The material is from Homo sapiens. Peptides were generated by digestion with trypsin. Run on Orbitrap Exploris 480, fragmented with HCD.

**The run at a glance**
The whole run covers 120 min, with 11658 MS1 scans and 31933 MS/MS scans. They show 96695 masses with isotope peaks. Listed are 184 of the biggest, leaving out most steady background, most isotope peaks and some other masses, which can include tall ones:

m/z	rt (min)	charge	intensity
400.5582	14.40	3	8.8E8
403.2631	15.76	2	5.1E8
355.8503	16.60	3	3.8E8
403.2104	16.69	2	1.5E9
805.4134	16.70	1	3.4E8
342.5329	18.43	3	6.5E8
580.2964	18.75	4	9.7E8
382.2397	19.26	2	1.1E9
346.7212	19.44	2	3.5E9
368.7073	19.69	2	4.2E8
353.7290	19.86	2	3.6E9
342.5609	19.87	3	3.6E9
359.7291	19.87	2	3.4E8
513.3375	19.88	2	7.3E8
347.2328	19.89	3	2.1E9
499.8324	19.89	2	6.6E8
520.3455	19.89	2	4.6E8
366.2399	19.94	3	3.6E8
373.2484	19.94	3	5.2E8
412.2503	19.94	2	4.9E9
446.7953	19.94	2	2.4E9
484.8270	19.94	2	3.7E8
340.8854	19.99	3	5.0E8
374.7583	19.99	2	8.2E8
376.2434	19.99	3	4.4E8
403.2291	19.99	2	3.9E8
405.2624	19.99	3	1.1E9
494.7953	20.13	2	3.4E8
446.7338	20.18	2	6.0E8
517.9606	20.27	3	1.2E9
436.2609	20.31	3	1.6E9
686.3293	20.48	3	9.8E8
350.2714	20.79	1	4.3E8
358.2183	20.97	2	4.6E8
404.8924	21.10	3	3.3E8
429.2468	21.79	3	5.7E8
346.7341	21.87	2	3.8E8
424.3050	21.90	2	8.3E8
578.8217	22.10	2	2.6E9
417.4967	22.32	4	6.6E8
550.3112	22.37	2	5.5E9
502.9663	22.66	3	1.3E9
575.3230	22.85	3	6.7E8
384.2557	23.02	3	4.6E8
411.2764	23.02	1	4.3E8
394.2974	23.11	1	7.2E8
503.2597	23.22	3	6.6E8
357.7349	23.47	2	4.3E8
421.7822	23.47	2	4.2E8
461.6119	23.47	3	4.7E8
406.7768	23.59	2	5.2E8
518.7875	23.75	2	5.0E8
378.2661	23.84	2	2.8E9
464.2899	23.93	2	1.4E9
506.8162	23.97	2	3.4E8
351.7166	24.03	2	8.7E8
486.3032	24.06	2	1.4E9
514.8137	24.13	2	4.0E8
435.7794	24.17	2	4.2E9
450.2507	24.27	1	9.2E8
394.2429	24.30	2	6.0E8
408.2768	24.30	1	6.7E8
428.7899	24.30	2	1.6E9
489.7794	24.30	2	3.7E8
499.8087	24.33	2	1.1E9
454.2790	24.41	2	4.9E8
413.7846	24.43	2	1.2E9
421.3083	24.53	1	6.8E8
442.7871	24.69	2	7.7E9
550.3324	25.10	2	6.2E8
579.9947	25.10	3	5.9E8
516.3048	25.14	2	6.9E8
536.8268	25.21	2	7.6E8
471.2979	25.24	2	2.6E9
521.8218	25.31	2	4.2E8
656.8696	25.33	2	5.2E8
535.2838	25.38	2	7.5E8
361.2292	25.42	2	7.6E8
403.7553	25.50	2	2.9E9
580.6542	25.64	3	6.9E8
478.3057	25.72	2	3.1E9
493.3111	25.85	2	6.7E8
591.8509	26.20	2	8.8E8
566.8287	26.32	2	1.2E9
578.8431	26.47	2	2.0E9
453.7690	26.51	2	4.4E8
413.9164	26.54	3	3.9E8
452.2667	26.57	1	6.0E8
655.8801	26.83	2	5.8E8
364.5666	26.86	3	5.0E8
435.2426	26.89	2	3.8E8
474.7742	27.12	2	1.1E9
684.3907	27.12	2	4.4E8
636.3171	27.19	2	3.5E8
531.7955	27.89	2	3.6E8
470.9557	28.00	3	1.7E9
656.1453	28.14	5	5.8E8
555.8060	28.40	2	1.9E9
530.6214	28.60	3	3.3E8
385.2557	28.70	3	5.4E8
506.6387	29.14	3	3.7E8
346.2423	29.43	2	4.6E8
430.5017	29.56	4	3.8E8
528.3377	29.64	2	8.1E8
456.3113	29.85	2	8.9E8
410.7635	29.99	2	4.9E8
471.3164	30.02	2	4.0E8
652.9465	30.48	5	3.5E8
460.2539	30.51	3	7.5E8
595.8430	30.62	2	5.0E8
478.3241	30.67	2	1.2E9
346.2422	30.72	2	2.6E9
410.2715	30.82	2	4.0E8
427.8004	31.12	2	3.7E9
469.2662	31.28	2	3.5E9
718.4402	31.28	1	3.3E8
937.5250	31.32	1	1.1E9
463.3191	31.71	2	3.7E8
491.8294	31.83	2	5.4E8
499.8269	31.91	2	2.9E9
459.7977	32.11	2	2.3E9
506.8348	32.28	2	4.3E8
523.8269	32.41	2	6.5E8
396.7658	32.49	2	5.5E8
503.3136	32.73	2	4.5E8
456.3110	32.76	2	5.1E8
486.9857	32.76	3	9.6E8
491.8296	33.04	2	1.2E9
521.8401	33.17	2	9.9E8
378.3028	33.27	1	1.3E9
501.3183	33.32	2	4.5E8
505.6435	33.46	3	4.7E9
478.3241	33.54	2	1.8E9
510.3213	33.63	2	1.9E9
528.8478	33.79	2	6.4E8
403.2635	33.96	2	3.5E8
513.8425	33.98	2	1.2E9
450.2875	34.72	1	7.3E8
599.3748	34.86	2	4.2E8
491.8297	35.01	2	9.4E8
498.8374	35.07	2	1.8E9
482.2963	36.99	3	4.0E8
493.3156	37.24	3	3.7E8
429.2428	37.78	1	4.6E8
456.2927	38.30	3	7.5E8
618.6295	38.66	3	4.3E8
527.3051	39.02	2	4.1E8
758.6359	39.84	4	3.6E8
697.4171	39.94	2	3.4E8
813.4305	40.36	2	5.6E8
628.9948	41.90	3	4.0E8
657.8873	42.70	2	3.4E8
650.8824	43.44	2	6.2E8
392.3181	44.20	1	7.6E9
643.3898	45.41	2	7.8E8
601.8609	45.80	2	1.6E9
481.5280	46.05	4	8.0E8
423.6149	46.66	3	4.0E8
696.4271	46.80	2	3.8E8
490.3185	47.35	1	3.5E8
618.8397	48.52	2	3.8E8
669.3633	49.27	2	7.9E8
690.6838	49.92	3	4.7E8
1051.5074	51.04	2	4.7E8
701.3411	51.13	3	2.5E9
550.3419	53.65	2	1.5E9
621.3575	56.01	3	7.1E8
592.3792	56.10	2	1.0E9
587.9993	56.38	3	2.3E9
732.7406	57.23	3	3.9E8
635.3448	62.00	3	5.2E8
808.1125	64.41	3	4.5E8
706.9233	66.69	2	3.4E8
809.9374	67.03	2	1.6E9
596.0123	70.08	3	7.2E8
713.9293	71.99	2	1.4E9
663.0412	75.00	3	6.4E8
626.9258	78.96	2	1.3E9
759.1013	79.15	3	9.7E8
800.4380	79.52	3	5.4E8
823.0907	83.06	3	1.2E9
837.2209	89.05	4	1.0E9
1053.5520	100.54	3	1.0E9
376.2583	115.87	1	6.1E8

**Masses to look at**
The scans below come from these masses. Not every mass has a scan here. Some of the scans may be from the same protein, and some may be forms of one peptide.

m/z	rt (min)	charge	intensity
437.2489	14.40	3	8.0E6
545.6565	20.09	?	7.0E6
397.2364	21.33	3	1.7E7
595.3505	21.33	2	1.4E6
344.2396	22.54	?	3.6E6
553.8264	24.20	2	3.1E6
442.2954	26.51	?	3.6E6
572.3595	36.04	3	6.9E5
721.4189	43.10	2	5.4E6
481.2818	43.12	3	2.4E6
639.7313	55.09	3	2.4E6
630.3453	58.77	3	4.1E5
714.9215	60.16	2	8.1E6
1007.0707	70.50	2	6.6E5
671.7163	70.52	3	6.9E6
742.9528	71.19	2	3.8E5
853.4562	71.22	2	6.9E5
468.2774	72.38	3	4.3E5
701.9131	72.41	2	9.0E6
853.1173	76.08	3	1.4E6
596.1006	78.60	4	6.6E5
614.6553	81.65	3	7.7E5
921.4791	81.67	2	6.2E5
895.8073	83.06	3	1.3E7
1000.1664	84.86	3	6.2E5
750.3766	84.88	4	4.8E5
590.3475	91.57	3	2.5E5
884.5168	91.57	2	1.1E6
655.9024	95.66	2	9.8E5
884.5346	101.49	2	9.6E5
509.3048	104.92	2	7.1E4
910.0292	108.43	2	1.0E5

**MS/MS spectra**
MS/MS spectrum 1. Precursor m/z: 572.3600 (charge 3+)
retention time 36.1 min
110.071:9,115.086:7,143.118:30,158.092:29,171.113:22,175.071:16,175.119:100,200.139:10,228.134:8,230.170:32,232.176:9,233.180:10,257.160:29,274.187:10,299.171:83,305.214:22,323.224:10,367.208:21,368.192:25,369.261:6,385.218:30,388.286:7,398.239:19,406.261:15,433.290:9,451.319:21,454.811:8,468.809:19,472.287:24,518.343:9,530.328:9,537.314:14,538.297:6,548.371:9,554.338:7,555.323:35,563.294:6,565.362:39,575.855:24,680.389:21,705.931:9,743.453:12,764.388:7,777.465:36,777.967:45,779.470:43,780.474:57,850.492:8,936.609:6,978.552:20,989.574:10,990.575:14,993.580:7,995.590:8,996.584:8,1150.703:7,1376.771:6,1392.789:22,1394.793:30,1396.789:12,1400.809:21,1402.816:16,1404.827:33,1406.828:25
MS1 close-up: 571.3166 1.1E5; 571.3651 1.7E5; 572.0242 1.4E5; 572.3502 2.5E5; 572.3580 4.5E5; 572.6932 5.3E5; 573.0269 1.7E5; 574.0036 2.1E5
Putative peptide: (tmtpro)-K(tmtpro)GAAVDGGK(tmtpro) - 99%
Fragment ions: 305.214: whole tag, 369.261: b1²⁺, 433.290: b3²⁺, 451.319: y1, 468.809: b4²⁺, 518.343: b5²⁺, 565.362: y3, 575.855: b6²⁺, 680.389: y4, 850.492: y6, 936.609: b4, 978.552: y8, 1150.703: b6

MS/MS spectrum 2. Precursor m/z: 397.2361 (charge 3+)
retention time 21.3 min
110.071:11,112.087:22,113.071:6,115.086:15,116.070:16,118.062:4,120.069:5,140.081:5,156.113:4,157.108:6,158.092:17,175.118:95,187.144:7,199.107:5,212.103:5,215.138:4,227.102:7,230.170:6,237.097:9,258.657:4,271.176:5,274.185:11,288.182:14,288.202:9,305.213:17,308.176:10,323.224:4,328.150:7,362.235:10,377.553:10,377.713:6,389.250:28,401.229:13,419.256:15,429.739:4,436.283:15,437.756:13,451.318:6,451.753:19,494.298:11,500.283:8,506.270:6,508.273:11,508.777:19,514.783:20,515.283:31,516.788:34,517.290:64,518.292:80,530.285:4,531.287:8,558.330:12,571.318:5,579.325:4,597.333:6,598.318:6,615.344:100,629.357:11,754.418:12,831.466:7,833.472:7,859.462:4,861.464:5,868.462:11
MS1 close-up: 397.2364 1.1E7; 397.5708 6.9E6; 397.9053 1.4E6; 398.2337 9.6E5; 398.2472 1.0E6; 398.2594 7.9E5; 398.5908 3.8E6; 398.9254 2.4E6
Putative peptide: (tmtpro)-NRPETIR - 99%
Fragment ions: 112.087: imm(R-NH3), 157.108: y1-H2O, 158.092: y1-NH3, 175.118: y1, 187.144: TI-CO internal, 199.107: PE-CO internal, 215.138: TI internal, 227.102: PE internal, 271.176: y2-NH3, 288.182: b2²⁺, 288.202: y2, 305.213: whole tag, 308.176: y5²⁺, 328.150: PET internal, 377.713: y6-NH3²⁺, 389.250: y3, 401.229: b4²⁺, 419.256: b1, 451.753: b5²⁺, 500.283: y4-H2O, 518.292: y4, 558.330: b2-NH3, 597.333: y5-H2O, 598.318: y5-NH3, 615.344: y5, 754.418: y6-NH3

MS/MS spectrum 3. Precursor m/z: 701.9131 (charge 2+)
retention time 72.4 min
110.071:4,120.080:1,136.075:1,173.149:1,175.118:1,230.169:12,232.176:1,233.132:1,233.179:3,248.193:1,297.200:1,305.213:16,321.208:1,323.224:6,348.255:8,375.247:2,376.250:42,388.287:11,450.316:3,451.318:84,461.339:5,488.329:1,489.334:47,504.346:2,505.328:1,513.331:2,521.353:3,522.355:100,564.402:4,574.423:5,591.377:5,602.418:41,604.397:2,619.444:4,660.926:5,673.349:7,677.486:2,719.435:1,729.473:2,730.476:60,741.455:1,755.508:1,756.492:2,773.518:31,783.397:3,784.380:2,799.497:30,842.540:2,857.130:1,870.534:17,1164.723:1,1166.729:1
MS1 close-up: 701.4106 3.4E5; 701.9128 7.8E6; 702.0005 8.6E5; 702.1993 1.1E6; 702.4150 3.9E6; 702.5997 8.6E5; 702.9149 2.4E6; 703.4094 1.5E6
Putative peptide: (tmtpro)-ALIQC(triox)AK(tmtpro) - 90%
Fragment ions: 305.213: whole tag, 348.255: a1, 376.250: b1, 451.318: y1, 461.339: a2, 489.334: b2, 504.346: y2-H2O, 505.328: y2-NH3, 522.355: y2, 574.423: a3, 602.418: b3, 673.349: y3, 730.476: b4, 783.397: y4-H2O, 784.380: y4-NH3

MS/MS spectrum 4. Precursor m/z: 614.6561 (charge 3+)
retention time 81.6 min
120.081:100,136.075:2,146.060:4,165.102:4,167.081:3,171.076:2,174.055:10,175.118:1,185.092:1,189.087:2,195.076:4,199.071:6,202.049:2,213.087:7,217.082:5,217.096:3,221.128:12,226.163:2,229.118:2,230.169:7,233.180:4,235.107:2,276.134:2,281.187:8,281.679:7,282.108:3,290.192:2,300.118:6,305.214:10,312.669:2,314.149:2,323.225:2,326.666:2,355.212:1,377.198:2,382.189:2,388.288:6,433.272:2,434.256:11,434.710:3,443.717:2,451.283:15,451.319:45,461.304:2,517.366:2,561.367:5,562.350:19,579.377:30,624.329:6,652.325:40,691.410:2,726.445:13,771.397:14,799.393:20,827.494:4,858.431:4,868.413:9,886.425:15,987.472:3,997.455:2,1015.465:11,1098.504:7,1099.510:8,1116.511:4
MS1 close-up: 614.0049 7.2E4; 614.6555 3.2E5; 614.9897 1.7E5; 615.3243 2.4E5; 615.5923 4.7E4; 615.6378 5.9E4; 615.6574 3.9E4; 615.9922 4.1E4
Putative peptide: (tmtpro)-EW(diox)FSETFQK(tmtpro) - 90%
Fragment ions: 120.081: imm(F), 189.087: SE-CO internal, 199.071: SE-H2O internal, 217.082: SE internal, 217.096: FS-H2O internal, 226.163: y1²⁺, 235.107: FS internal, 276.134: FQ internal, 281.679: y2-NH3²⁺, 290.192: y2²⁺, 305.214: whole tag, 355.212: y3-NH3²⁺, 434.256: b1, 451.319: y1, 561.367: y2-H2O, 562.350: y2-NH3, 579.377: y2, 624.329: a2, 652.325: b2, 726.445: y3, 771.397: a3, 799.393: b3, 827.494: y4, 858.431: a4, 868.413: b4-H2O, 886.425: b4, 987.472: a5, 997.455: b5-H2O, 1015.465: b5, 1098.504: b6-H2O, 1099.510: b6-H2O+i, 1116.511: b6

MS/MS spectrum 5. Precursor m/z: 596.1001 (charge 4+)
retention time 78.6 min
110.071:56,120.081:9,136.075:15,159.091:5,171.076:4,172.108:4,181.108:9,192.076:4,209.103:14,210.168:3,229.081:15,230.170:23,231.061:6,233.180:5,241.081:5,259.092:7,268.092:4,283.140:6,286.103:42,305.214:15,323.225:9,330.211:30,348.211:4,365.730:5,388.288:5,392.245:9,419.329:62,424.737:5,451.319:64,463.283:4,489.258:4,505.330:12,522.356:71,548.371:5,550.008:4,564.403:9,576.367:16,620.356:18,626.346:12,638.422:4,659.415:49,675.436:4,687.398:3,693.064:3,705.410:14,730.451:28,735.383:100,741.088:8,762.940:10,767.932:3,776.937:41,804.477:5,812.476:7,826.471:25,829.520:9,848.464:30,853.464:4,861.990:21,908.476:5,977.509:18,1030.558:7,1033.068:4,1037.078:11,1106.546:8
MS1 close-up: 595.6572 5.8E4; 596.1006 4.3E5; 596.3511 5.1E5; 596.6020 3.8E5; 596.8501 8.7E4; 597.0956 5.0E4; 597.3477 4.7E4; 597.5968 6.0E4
Putative peptide: (tmtpro)-SIDDLEE(me)K(tmtpro)VAHAK(tmtpro) - 90%
Fragment ions: 110.071: imm(H), 181.108: AH-CO internal, 209.103: AH internal, 231.061: DD internal, 305.214: whole tag, 330.211: y3²⁺, 365.730: y4²⁺, 392.245: b1, 451.319: y1, 505.330: b2, 522.356: y2, 548.371: E(me)K(tmtpro)-CO internal, 576.367: E(me)K(tmtpro) internal, 620.356: b3, 659.415: y3, 675.436: E(me)K(tmtpro)V internal, 687.398: EE(me)K(tmtpro)-H2O internal, 705.410: EE(me)K(tmtpro) internal, 730.451: y4, 735.383: b4, 767.932: b8-H2O²⁺, 776.937: b8²⁺, 804.477: EE(me)K(tmtpro)V internal, 826.471: b9²⁺, 829.520: y5, 848.464: b5, 861.990: b10²⁺, 977.509: b6

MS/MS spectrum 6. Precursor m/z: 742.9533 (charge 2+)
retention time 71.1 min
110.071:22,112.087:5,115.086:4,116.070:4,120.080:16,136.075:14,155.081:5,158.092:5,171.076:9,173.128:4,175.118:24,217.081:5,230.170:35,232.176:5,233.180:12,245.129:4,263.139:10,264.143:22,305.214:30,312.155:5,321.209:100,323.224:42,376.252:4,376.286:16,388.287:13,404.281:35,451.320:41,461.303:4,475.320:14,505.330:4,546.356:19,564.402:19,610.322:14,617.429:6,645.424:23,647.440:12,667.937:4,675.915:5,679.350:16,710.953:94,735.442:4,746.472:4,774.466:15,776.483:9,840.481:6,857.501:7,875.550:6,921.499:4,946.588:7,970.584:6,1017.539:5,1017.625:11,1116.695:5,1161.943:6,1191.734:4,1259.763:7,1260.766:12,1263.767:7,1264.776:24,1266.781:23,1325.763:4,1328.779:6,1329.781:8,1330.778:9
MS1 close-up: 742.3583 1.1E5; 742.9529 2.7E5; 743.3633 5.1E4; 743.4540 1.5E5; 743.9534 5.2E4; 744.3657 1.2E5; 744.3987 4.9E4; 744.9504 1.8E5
Putative peptide: (tmtpro)-VAAVEM(ox)LK(tmtpro) - 99%
Fragment ions: 305.214: whole tag, 376.286: a1, 404.281: b1, 451.320: y1, 475.320: b2, 546.356: b3, 564.402: y2, 617.429: a4, 645.424: b4, 647.440: y3-CH4SO, 710.953: parent-CH4SO²⁺, 746.472: a5, 774.466: b5, 776.483: y4-CH4SO, 840.481: y4, 857.501: b6-CH4SO, 875.550: y5-CH4SO, 921.499: b6, 946.588: y6-CH4SO, 970.584: b7-CH4SO, 1017.625: y7-CH4SO

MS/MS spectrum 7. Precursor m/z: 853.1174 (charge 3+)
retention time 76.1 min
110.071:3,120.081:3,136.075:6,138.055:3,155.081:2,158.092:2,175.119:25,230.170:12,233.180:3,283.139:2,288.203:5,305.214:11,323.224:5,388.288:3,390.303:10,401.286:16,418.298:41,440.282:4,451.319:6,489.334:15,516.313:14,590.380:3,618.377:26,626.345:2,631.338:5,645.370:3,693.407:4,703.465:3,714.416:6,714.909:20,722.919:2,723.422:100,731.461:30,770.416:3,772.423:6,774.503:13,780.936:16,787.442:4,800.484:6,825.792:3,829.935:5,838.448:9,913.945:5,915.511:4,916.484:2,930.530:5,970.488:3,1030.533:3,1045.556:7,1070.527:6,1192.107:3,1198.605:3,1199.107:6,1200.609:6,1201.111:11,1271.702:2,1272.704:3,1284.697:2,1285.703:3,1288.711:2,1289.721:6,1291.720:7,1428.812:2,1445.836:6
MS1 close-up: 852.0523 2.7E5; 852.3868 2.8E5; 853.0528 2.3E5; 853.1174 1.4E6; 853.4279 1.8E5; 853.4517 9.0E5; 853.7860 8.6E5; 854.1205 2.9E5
Putative peptide: (tmtpro)-IAELC(triox)DDPK(tmtpro)ERDDILR - 90%
Fragment ions: 158.092: y1-NH3, 175.119: y1, 288.203: y2, 305.214: whole tag, 390.303: a1, 401.286: y3, 418.298: b1, 489.334: b2, 516.313: y4, 590.380: a3, 618.377: b3, 631.338: y5, 703.465: a4, 714.416: y9-H2O²⁺, 714.909: y9-NH3²⁺, 723.422: y9²⁺, 731.461: b4, 770.416: y6-NH3, 772.423: y10-NH3²⁺, 780.936: y10²⁺, 787.442: y6, 829.935: y11-NH3²⁺, 838.448: y11²⁺, 913.945: y12²⁺, 916.484: y7, 930.530: PK(tmtpro)ERD internal, 970.488: y13²⁺, 1045.556: PK(tmtpro)ERDD internal, 1070.527: y15²⁺, 1192.107: b15²⁺, 1428.812: y9-NH3, 1445.836: y9

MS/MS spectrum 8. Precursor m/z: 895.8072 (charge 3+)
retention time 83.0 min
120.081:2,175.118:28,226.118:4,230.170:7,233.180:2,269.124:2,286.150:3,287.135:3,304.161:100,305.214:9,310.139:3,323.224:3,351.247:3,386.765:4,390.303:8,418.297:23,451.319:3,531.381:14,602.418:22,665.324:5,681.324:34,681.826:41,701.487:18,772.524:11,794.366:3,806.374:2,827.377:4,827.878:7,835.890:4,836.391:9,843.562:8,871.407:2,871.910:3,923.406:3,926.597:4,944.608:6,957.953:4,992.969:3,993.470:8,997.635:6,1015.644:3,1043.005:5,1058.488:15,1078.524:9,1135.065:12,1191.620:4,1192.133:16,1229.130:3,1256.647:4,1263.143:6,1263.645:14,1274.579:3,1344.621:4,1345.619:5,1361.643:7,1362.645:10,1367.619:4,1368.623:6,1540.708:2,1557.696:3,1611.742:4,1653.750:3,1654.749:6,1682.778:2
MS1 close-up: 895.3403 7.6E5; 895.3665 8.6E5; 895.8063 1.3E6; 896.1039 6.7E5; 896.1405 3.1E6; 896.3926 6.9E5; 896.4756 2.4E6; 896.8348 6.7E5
Putative peptide: (tmtpro)-LLAVAATAPPDAPNREEVFDER - 99%
Fragment ions: 120.081: imm(F), 175.118: y1, 286.150: y2-H2O, 287.135: y2-NH3, 304.161: y2, 305.214: whole tag, 310.139: PPD internal, 390.303: a1, 418.297: b1, 531.381: b2, 602.418: b3, 665.324: y5, 681.324: y11²⁺, 681.826: y11²⁺+i, 701.487: b4, 772.524: b5, 794.366: y6, 827.377: y14-NH3²⁺, 827.878: y14-NH3²⁺+i, 835.890: y14²⁺, 843.562: b6, 871.407: y15²⁺, 871.910: y15²⁺+i, 923.406: y7, 926.597: b7-H2O, 944.608: b7, 992.969: y18²⁺, 997.635: b8-H2O, 1015.644: b8, 1344.621: y11-NH3, 1345.619: y11-NH3+i, 1361.643: y11, 1362.645: y11+i, 1653.750: y14-NH3

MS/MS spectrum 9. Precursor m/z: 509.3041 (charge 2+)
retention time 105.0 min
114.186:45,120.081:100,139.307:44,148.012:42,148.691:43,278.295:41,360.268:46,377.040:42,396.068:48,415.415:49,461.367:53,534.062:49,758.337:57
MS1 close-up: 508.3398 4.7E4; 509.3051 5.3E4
Putative peptide: unknown

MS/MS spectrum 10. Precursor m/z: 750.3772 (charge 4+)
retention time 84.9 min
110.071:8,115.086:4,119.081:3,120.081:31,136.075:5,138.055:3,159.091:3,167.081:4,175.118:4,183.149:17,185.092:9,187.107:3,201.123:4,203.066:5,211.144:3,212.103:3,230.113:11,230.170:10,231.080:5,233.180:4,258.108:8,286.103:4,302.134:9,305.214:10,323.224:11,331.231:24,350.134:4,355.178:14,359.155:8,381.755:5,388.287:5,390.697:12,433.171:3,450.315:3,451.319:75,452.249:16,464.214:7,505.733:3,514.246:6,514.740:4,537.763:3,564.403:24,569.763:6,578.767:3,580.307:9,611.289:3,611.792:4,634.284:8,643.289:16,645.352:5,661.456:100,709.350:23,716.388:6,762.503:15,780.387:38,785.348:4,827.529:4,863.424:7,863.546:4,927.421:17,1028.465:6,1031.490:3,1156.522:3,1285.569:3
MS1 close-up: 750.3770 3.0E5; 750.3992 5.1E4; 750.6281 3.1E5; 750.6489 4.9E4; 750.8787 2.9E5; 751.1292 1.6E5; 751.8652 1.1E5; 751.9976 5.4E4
Putative peptide: (tmtpro)-M(ox)QEAM(ox)TQEVSDVFSDTTTPIK(tmtpro) - 99%
Fragment ions: 120.081: imm(F), 183.149: PI-CO internal, 187.107: VS internal, 203.066: SD internal, 211.144: PI internal, 212.103: TQ-H2O internal, 230.113: TQ internal, 258.108: QE internal, 302.134: VSD internal, 305.214: whole tag, 331.231: y3²⁺, 350.134: FSD internal, 359.155: TQE internal, 381.755: y4²⁺, 451.319: y1, 452.249: b1, 564.403: y2, 580.307: b2, 645.352: b3-CH4SO, 661.456: y3, 709.350: b3, 716.388: b4-CH4SO, 762.503: y4, 780.387: b4, 863.424: b5-CH4SO, 863.546: y5, 927.421: b5, 1028.465: b6, 1156.522: b7, 1285.569: b8

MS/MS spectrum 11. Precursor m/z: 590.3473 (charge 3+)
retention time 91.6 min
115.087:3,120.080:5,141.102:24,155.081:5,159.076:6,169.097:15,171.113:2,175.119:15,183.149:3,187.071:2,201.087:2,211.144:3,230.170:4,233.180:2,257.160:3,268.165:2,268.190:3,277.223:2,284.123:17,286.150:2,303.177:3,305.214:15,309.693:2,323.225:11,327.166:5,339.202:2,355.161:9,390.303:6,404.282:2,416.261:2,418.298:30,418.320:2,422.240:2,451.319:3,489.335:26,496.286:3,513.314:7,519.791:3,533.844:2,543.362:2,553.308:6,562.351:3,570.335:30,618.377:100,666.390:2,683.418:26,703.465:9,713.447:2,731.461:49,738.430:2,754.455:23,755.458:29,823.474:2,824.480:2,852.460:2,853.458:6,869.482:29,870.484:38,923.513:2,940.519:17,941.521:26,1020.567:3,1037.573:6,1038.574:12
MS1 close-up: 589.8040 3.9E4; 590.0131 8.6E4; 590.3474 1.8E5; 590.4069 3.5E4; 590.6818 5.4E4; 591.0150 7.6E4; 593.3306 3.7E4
Putative peptide: (tmtpro)-LAELPADALGPLQR picked at isotope +1 - 99%
Fragment ions: 141.102: PA-CO internal, 155.081: GP internal, 159.076: AD-CO internal, 169.097: PA internal, 171.113: LG internal, 175.119: y1, 183.149: LP-CO internal, 187.071: AD internal, 201.087: AE internal, 211.144: LP internal, 257.160: y4²⁺, 268.165: LGP internal, 284.123: PAD internal, 286.150: y2-NH3, 303.177: y2, 305.214: whole tag, 339.202: PLQ internal, 355.161: PADA internal, 390.303: a1, 416.261: y3, 418.298: b1, 489.335: b2, 496.286: y4-NH3, 513.314: y4, 553.308: y5-NH3, 570.335: y5, 618.377: b3, 666.390: y6-NH3, 683.418: y6, 703.465: a4, 713.447: b4-H2O, 731.461: b4, 754.455: y7, 755.458: y7+i, 852.460: y8-NH3, 853.458: y8-NH3+i, 869.482: y8, 870.484: y8+i, 940.519: y9, 941.521: y9+i, 1037.573: y10, 1038.574: y10+i

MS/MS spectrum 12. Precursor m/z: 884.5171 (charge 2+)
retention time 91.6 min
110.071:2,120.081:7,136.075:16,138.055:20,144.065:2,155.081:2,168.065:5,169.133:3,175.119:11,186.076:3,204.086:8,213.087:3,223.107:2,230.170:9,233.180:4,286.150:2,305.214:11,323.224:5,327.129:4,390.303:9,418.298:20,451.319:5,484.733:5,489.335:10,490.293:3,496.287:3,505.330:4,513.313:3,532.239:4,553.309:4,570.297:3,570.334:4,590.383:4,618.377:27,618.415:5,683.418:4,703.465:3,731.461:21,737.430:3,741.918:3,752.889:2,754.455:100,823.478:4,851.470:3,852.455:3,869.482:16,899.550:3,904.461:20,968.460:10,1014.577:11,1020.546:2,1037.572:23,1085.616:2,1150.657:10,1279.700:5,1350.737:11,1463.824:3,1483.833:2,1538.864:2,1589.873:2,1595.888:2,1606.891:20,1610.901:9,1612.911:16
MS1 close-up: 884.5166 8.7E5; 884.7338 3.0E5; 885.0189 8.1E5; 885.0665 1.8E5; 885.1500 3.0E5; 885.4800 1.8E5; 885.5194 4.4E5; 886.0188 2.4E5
Putative peptide: (tmtpro)-LAELPADALGPLQR - 99%
Fragment ions: 155.081: GP internal, 175.119: y1, 286.150: y2-NH3, 305.214: whole tag, 390.303: a1, 418.298: b1, 489.335: b2, 496.287: y4-NH3, 513.313: y4, 553.309: y5-NH3, 570.334: y5, 590.383: a3, 618.377: b3, 683.418: y6, 703.465: a4, 731.461: b4, 737.430: y7-NH3, 754.455: y7, 851.470: y8-H2O, 852.455: y8-NH3, 869.482: y8, 899.550: b6, 1014.577: b7, 1020.546: y10-NH3, 1037.572: y10, 1085.616: b8, 1150.657: y11, 1279.700: y12, 1350.737: y13

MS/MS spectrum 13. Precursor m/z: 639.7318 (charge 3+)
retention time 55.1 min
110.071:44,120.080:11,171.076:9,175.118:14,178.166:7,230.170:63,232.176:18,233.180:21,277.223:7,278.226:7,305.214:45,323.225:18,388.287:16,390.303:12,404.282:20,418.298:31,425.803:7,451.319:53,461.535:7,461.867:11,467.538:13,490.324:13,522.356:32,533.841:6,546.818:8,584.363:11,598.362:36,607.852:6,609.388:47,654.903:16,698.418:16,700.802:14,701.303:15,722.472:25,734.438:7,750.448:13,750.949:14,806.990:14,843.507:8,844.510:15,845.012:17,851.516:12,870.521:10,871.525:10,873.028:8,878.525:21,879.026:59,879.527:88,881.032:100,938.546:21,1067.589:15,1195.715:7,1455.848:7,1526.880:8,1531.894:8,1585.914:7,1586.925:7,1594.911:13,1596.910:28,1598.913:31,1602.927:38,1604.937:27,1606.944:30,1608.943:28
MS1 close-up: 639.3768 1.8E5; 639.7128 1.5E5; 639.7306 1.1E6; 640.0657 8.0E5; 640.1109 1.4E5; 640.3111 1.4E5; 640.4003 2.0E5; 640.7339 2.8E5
Putative peptide: (tmtpro)-IK(tmtpro)Q(deam)SELSAK(tmtpro) - 99%
Fragment ions: 305.214: whole tag, 390.303: a1, 418.298: b1, 425.803: b2²⁺, 451.319: y1, 490.324: b3²⁺, 522.356: y2, 533.841: b4²⁺, 598.362: b5²⁺, 609.388: y3, 654.903: b6²⁺, 698.418: b7²⁺, 722.472: y4, 750.448: y8²⁺, 750.949: y8²⁺+i, 851.516: y5, 938.546: y6, 1067.589: y7, 1195.715: b5

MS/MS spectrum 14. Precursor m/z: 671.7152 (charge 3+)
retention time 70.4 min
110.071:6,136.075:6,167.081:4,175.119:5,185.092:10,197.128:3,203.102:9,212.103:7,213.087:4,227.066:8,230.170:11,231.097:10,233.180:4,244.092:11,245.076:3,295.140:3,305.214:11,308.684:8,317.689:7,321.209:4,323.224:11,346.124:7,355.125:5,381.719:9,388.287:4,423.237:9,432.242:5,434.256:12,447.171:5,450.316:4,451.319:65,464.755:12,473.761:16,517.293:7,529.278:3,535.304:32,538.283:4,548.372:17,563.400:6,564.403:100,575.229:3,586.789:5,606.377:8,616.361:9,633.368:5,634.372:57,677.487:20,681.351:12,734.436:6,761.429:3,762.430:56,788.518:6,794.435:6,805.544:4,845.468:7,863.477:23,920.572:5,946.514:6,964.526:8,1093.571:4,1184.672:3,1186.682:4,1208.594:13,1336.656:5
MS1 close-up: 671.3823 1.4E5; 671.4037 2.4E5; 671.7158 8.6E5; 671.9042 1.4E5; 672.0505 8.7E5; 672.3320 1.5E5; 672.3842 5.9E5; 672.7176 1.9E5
Putative peptide: (tmtpro)-ETVQTTEDQILK(tmtpro) - 99%
Fragment ions: 185.092: TT-H2O internal, 203.102: TT internal, 213.087: TE-H2O internal, 227.066: ED-H2O internal, 231.097: TE internal, 244.092: DQ internal, 245.076: ED internal, 305.214: whole tag, 346.124: TED internal, 434.256: b1, 447.171: TTED internal, 451.319: y1, 517.293: b2-H2O, 535.304: b2, 564.403: y2, 606.377: a3, 616.361: b3-H2O, 634.372: b3, 677.487: y3, 734.436: a4, 762.430: b4, 788.518: y4-NH3, 805.544: y4, 845.468: b5-H2O, 863.477: b5, 920.572: y5, 946.514: b6-H2O, 964.526: b6, 1093.571: b7, 1208.594: b8, 1336.656: b9

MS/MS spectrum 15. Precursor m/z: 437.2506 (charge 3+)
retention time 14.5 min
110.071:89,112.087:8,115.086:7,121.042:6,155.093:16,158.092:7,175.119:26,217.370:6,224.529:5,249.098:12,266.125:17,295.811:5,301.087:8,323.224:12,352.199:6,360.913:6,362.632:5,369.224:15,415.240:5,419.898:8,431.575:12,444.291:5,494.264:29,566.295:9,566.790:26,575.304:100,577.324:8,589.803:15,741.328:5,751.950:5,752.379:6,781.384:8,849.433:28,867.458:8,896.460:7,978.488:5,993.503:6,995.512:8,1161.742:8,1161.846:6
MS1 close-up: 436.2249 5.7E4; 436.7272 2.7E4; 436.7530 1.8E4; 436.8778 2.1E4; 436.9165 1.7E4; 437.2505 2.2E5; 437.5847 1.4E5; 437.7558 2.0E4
Putative peptide: no peptide assigned

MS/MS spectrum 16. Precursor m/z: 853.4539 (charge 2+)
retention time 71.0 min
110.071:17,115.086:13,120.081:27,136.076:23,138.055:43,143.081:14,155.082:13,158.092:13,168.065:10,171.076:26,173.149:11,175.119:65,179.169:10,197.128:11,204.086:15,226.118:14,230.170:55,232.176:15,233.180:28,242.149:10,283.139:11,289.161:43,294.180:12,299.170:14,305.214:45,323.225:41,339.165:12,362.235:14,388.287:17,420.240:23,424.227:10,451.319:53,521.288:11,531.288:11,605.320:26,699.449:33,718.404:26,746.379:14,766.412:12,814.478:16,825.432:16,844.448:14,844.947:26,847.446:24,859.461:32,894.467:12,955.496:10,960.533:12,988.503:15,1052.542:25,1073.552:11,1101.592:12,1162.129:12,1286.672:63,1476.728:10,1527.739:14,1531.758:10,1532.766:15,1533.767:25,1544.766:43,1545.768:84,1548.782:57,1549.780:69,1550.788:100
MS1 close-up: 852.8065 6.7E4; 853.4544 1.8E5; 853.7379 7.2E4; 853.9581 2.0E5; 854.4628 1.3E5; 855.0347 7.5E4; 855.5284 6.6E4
Putative peptide: (tmtpro)-DNALELSQLENR - 99%
Fragment ions: 158.092: y1-NH3, 175.119: y1, 289.161: y2, 299.170: NAL internal, 305.214: whole tag, 420.240: b1, 531.288: y4, 605.320: b3, 718.404: b4, 746.379: y6, 844.448: parent-H2O²⁺, 844.947: parent-NH3²⁺, 847.446: b5, 859.461: y7, 960.533: b6, 988.503: y8, 1101.592: y9, 1286.672: y11

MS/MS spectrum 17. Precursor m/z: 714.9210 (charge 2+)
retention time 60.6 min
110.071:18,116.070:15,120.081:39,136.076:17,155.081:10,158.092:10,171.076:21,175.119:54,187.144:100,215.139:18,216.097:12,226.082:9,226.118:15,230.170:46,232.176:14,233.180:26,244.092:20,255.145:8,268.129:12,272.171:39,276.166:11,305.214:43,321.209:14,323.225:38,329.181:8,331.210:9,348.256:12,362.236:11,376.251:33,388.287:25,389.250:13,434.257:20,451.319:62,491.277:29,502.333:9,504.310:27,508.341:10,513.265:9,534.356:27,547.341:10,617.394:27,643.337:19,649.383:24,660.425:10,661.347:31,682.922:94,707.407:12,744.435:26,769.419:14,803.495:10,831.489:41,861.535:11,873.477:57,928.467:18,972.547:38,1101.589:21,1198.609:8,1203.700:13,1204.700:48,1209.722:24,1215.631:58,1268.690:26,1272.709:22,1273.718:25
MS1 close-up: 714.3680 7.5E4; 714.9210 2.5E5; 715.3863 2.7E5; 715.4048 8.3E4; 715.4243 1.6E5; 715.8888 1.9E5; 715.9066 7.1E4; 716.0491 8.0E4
Putative peptide: no confident match

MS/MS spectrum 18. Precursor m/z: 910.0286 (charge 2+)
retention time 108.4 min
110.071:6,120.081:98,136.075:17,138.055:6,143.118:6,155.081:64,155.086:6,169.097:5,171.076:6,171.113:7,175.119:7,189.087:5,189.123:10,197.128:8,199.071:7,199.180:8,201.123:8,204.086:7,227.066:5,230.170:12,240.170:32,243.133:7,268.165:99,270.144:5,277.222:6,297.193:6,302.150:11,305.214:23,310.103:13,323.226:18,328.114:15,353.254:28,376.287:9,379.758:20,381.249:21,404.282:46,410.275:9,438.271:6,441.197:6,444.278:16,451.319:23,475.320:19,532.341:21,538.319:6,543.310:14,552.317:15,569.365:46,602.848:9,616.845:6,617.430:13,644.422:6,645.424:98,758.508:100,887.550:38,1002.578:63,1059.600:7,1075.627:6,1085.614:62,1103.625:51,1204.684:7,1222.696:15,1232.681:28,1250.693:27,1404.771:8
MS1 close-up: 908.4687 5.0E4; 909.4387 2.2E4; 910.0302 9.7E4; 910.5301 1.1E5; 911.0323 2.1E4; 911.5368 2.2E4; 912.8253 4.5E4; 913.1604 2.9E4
Putative peptide: (tmtpro)-VAGLLEDTFPGLLGL - 99%
Fragment ions: 120.081: imm(F), 155.081: PG internal, 171.113: y2-H2O, 189.123: y2, 243.133: LE internal, 268.165: PGL internal, 302.150: FPG internal, 305.214: whole tag, 376.287: a1, 381.249: PGLL internal, 404.282: b1, 438.271: PGLLG internal, 475.320: b2, 532.341: b3, 569.365: y6, 617.430: a4, 645.424: b4, 758.508: b5, 887.550: b6, 1002.578: b7, 1075.627: a8, 1085.614: b8-H2O, 1103.625: b8, 1222.696: a9, 1232.681: b9-H2O, 1250.693: b9, 1404.771: b11

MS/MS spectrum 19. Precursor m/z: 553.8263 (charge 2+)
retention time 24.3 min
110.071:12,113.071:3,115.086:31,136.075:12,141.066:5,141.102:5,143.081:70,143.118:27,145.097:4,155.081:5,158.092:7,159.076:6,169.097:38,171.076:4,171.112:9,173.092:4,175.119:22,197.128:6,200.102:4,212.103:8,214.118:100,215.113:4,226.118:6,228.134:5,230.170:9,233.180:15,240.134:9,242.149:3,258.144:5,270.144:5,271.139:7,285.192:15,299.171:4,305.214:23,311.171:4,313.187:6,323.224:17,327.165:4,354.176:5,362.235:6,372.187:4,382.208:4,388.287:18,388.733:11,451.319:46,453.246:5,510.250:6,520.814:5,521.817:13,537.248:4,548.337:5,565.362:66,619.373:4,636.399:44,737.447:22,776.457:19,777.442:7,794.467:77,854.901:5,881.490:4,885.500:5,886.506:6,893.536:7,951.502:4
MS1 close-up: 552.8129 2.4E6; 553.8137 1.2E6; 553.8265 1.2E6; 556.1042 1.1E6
Putative peptide: AAAVGTANK(tmtpro) - 99%
Fragment ions: 115.086: a2, 141.066: GT-H2O internal, 143.081: b2, 143.118: AV-CO internal, 145.097: TA-CO internal, 155.081: TA-H2O internal, 159.076: GT internal, 171.112: AV internal, 173.092: TA internal, 214.118: b3, 228.134: AVG internal, 240.134: VGT-H2O internal, 242.149: AAV internal, 258.144: VGT internal, 285.192: a4, 299.171: AAVG internal, 305.214: whole tag, 313.187: b4, 388.733: y5-H2O²⁺, 451.319: y1, 453.246: b6-H2O, 548.337: y2-NH3, 565.362: y2, 619.373: y3-NH3, 636.399: y3, 737.447: y4, 776.457: y5-H2O, 777.442: y5-NH3, 794.467: y5, 893.536: y6

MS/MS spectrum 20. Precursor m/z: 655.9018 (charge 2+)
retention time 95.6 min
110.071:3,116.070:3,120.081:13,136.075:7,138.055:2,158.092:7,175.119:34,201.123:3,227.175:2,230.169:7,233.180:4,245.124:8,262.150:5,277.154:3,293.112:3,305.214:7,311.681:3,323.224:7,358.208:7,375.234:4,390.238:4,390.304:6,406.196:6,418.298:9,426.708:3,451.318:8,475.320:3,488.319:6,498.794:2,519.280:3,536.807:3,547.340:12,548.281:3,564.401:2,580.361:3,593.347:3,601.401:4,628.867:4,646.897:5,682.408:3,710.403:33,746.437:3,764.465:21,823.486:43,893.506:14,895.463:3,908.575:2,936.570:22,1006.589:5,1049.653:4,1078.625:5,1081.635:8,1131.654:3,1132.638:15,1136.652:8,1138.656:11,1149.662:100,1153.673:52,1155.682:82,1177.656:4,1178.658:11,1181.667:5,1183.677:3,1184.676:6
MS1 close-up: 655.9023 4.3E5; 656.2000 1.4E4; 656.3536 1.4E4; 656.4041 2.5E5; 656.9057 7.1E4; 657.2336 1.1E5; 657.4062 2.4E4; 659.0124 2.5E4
Putative peptide: (tmtpro)-LEYLLLSR - 99%
Fragment ions: 136.075: imm(Y), 158.092: y1-NH3, 175.119: y1, 245.124: y2-NH3, 262.150: y2, 305.214: whole tag, 358.208: y3-NH3, 375.234: y3, 390.238: YLL internal, 390.304: a1, 406.196: EYL internal, 418.298: b1, 488.319: y4, 519.280: EYLL internal, 547.340: b2, 601.401: y5, 646.897: parent-H2O²⁺, 682.408: a3, 710.403: b3, 764.465: y6, 823.486: b4, 893.506: y7, 908.575: a5, 936.570: b5, 1049.653: b6

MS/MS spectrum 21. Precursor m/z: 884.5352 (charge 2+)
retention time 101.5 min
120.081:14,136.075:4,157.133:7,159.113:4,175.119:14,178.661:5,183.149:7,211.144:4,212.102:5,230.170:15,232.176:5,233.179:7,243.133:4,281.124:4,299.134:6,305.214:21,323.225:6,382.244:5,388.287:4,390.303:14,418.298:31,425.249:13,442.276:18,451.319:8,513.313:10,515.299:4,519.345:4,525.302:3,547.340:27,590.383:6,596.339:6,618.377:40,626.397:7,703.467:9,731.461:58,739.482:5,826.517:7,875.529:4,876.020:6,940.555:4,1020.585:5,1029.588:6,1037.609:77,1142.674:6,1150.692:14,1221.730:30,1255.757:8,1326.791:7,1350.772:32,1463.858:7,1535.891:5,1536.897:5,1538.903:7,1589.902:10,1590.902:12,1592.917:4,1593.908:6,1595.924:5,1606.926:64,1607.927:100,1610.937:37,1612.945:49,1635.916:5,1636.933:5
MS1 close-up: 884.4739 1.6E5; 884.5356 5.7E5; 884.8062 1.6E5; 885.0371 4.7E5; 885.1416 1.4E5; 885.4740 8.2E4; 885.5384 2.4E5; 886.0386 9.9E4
Putative peptide: (tmtpro)-LEALPNSLLAPLGR - 99%
Fragment ions: 175.119: y1, 183.149: LP-CO internal, 211.144: LP internal, 212.102: PN internal, 281.124: PNS-H2O internal, 299.134: PNS internal, 305.214: whole tag, 390.303: a1, 418.298: b1, 425.249: y4-NH3, 442.276: y4, 513.313: y5, 519.345: a2, 525.302: PNSLL internal, 547.340: b2, 590.383: a3, 596.339: PNSLLA internal, 618.377: b3, 626.397: y6, 703.467: a4, 731.461: b4, 739.482: y7, 826.517: y8, 875.529: parent-H2O²⁺, 876.020: parent-NH3²⁺, 940.555: y9, 1020.585: y10-NH3, 1029.588: b7, 1037.609: y10, 1142.674: b8, 1150.692: y11, 1221.730: y12, 1255.757: b9, 1326.791: b10, 1350.772: y13

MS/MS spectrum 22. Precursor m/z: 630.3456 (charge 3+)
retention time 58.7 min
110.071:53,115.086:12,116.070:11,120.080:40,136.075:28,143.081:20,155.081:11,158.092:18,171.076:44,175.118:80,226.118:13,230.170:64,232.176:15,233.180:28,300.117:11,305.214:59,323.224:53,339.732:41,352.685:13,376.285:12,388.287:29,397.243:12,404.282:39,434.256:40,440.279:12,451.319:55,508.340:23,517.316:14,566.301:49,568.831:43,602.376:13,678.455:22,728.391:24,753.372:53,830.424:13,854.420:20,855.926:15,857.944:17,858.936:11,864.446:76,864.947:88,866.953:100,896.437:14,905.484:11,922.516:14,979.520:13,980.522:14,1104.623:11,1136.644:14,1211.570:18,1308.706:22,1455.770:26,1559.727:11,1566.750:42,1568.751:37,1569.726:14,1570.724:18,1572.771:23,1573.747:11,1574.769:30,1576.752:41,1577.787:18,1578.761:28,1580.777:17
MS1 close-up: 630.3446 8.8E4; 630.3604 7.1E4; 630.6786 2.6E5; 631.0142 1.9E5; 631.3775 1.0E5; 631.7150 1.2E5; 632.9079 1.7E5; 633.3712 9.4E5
Putative peptide: (tmtpro)-EFGN(deam)TLEDK(tmtpro)AR - 99%
Fragment ions: 120.080: imm(F), 158.092: y1-NH3, 175.118: y1, 305.214: whole tag, 339.732: y3²⁺, 397.243: y4²⁺, 434.256: b1, 568.831: y7²⁺, 678.455: y3, 728.391: y10²⁺, 753.372: b4, 854.420: b5, 922.516: y5, 1211.570: b8, 1308.706: y9, 1455.770: y10

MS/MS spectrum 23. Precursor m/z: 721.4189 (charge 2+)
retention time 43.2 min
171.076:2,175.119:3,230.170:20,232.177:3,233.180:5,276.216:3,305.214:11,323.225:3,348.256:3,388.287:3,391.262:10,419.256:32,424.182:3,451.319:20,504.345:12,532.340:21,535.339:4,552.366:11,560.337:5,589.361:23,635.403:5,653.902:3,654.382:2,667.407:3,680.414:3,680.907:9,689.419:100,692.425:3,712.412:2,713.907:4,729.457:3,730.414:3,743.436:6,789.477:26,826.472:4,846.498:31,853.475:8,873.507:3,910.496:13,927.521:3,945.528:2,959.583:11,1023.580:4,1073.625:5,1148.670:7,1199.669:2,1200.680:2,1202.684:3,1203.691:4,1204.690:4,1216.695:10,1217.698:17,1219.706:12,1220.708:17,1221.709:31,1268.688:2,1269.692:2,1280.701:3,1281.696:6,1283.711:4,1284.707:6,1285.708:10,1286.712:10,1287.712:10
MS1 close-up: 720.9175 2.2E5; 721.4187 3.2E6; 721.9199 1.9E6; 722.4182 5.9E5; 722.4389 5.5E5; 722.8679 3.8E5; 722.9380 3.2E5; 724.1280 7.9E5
Putative peptide: (tmtpro)-NLGPGM(ox)TK(tmtpro) - 99%
Fragment ions: 305.214: whole tag, 391.262: a1, 419.256: b1, 451.319: y1, 504.345: a2, 532.340: b2, 535.339: y2-NH3, 552.366: y2, 589.361: b3, 635.403: y3-CH4SO, 689.419: parent-CH4SO²⁺, 692.425: y4-CH4SO, 712.412: parent-H2O²⁺, 743.436: b5, 789.477: y5-CH4SO, 826.472: b6-CH4SO, 846.498: y6-CH4SO, 853.475: y5, 910.496: y6, 927.521: b7-CH4SO, 959.583: y7-CH4SO, 1023.580: y7

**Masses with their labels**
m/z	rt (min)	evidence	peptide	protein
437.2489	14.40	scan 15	unassigned	-
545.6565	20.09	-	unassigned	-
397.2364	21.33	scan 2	(tmtpro)-NRPETIR	SYNM
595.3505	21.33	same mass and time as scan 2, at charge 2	(tmtpro)-NRPETIR	SYNM
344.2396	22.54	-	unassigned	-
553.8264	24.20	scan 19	AAAVGTANK(tmtpro)	VCL
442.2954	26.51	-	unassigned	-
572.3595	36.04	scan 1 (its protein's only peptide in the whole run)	(tmtpro)-K(tmtpro)GAAVDGGK(tmtpro)	BCAP31 (rests on one peptide)
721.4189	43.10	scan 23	(tmtpro)-NLGPGM(ox)TK(tmtpro)	VCL
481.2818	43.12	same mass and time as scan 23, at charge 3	(tmtpro)-NLGPGM(ox)TK(tmtpro)	VCL
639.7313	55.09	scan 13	(tmtpro)-IK(tmtpro)Q(deam)SELSAK(tmtpro)	APOC1
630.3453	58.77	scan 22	(tmtpro)-EFGN(deam)TLEDK(tmtpro)AR	APOC1
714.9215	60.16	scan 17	unassigned	-
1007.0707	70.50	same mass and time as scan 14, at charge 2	(tmtpro)-ETVQTTEDQILK(tmtpro)	VCL
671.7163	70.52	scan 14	(tmtpro)-ETVQTTEDQILK(tmtpro)	VCL
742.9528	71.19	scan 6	(tmtpro)-VAAVEM(ox)LK(tmtpro)	MYO1D
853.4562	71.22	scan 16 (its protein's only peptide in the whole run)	(tmtpro)-DNALELSQLENR	ANGPTL2 (rests on one peptide)
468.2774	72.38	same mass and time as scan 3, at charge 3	(tmtpro)-ALIQC(triox)AK(tmtpro)	VCL
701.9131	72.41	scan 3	(tmtpro)-ALIQC(triox)AK(tmtpro)	VCL
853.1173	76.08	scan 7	(tmtpro)-IAELC(triox)DDPK(tmtpro)ERDDILR	VCL
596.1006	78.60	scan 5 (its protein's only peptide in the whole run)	(tmtpro)-SIDDLEE(me)K(tmtpro)VAHAK(tmtpro)	TPM1 (or a close relative) (rests on one peptide)
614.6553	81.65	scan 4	(tmtpro)-EW(diox)FSETFQK(tmtpro)	APOC1
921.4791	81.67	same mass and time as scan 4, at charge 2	(tmtpro)-EW(diox)FSETFQK(tmtpro)	APOC1
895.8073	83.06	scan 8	(tmtpro)-LLAVAATAPPDAPNREEVFDER	VCL
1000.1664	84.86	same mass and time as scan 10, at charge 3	(tmtpro)-M(ox)QEAM(ox)TQEVSDVFSDTTTPIK(tmtpro)	VCL
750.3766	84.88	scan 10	(tmtpro)-M(ox)QEAM(ox)TQEVSDVFSDTTTPIK(tmtpro)	VCL
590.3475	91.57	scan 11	(tmtpro)-LAELPADALGPLQR picked at isotope +1	IGFALS
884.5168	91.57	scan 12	(tmtpro)-LAELPADALGPLQR	IGFALS
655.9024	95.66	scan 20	(tmtpro)-LEYLLLSR	IGFALS
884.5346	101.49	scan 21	(tmtpro)-LEALPNSLLAPLGR	IGFALS
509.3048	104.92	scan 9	unassigned	-
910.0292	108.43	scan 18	(tmtpro)-VAGLLEDTFPGLLGL	IGFALS

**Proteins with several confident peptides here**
- Scans 3, 7, 8, 10, 14, 19 and 23: 7 peptides of Vinculin (VCL, P18206). These scans cover residues 60-71, 163-170, 418-433, 587-629, 647-655 and 1014-1020 of its 1134 residues.
- Scans 4, 13 and 22: 3 peptides of Apolipoprotein C-I (APOC1, P02654). These scans cover residues 39-49, 55-63 and 66-74 of its 83 residues.
- Scans 11, 12, 18, 20 and 21: 4 peptides of Insulin-like growth factor-binding protein complex acid labile subunit (IGFALS, P35858). These scans cover residues 278-292, 460-467, 470-483 and 494-507 of its 605 residues.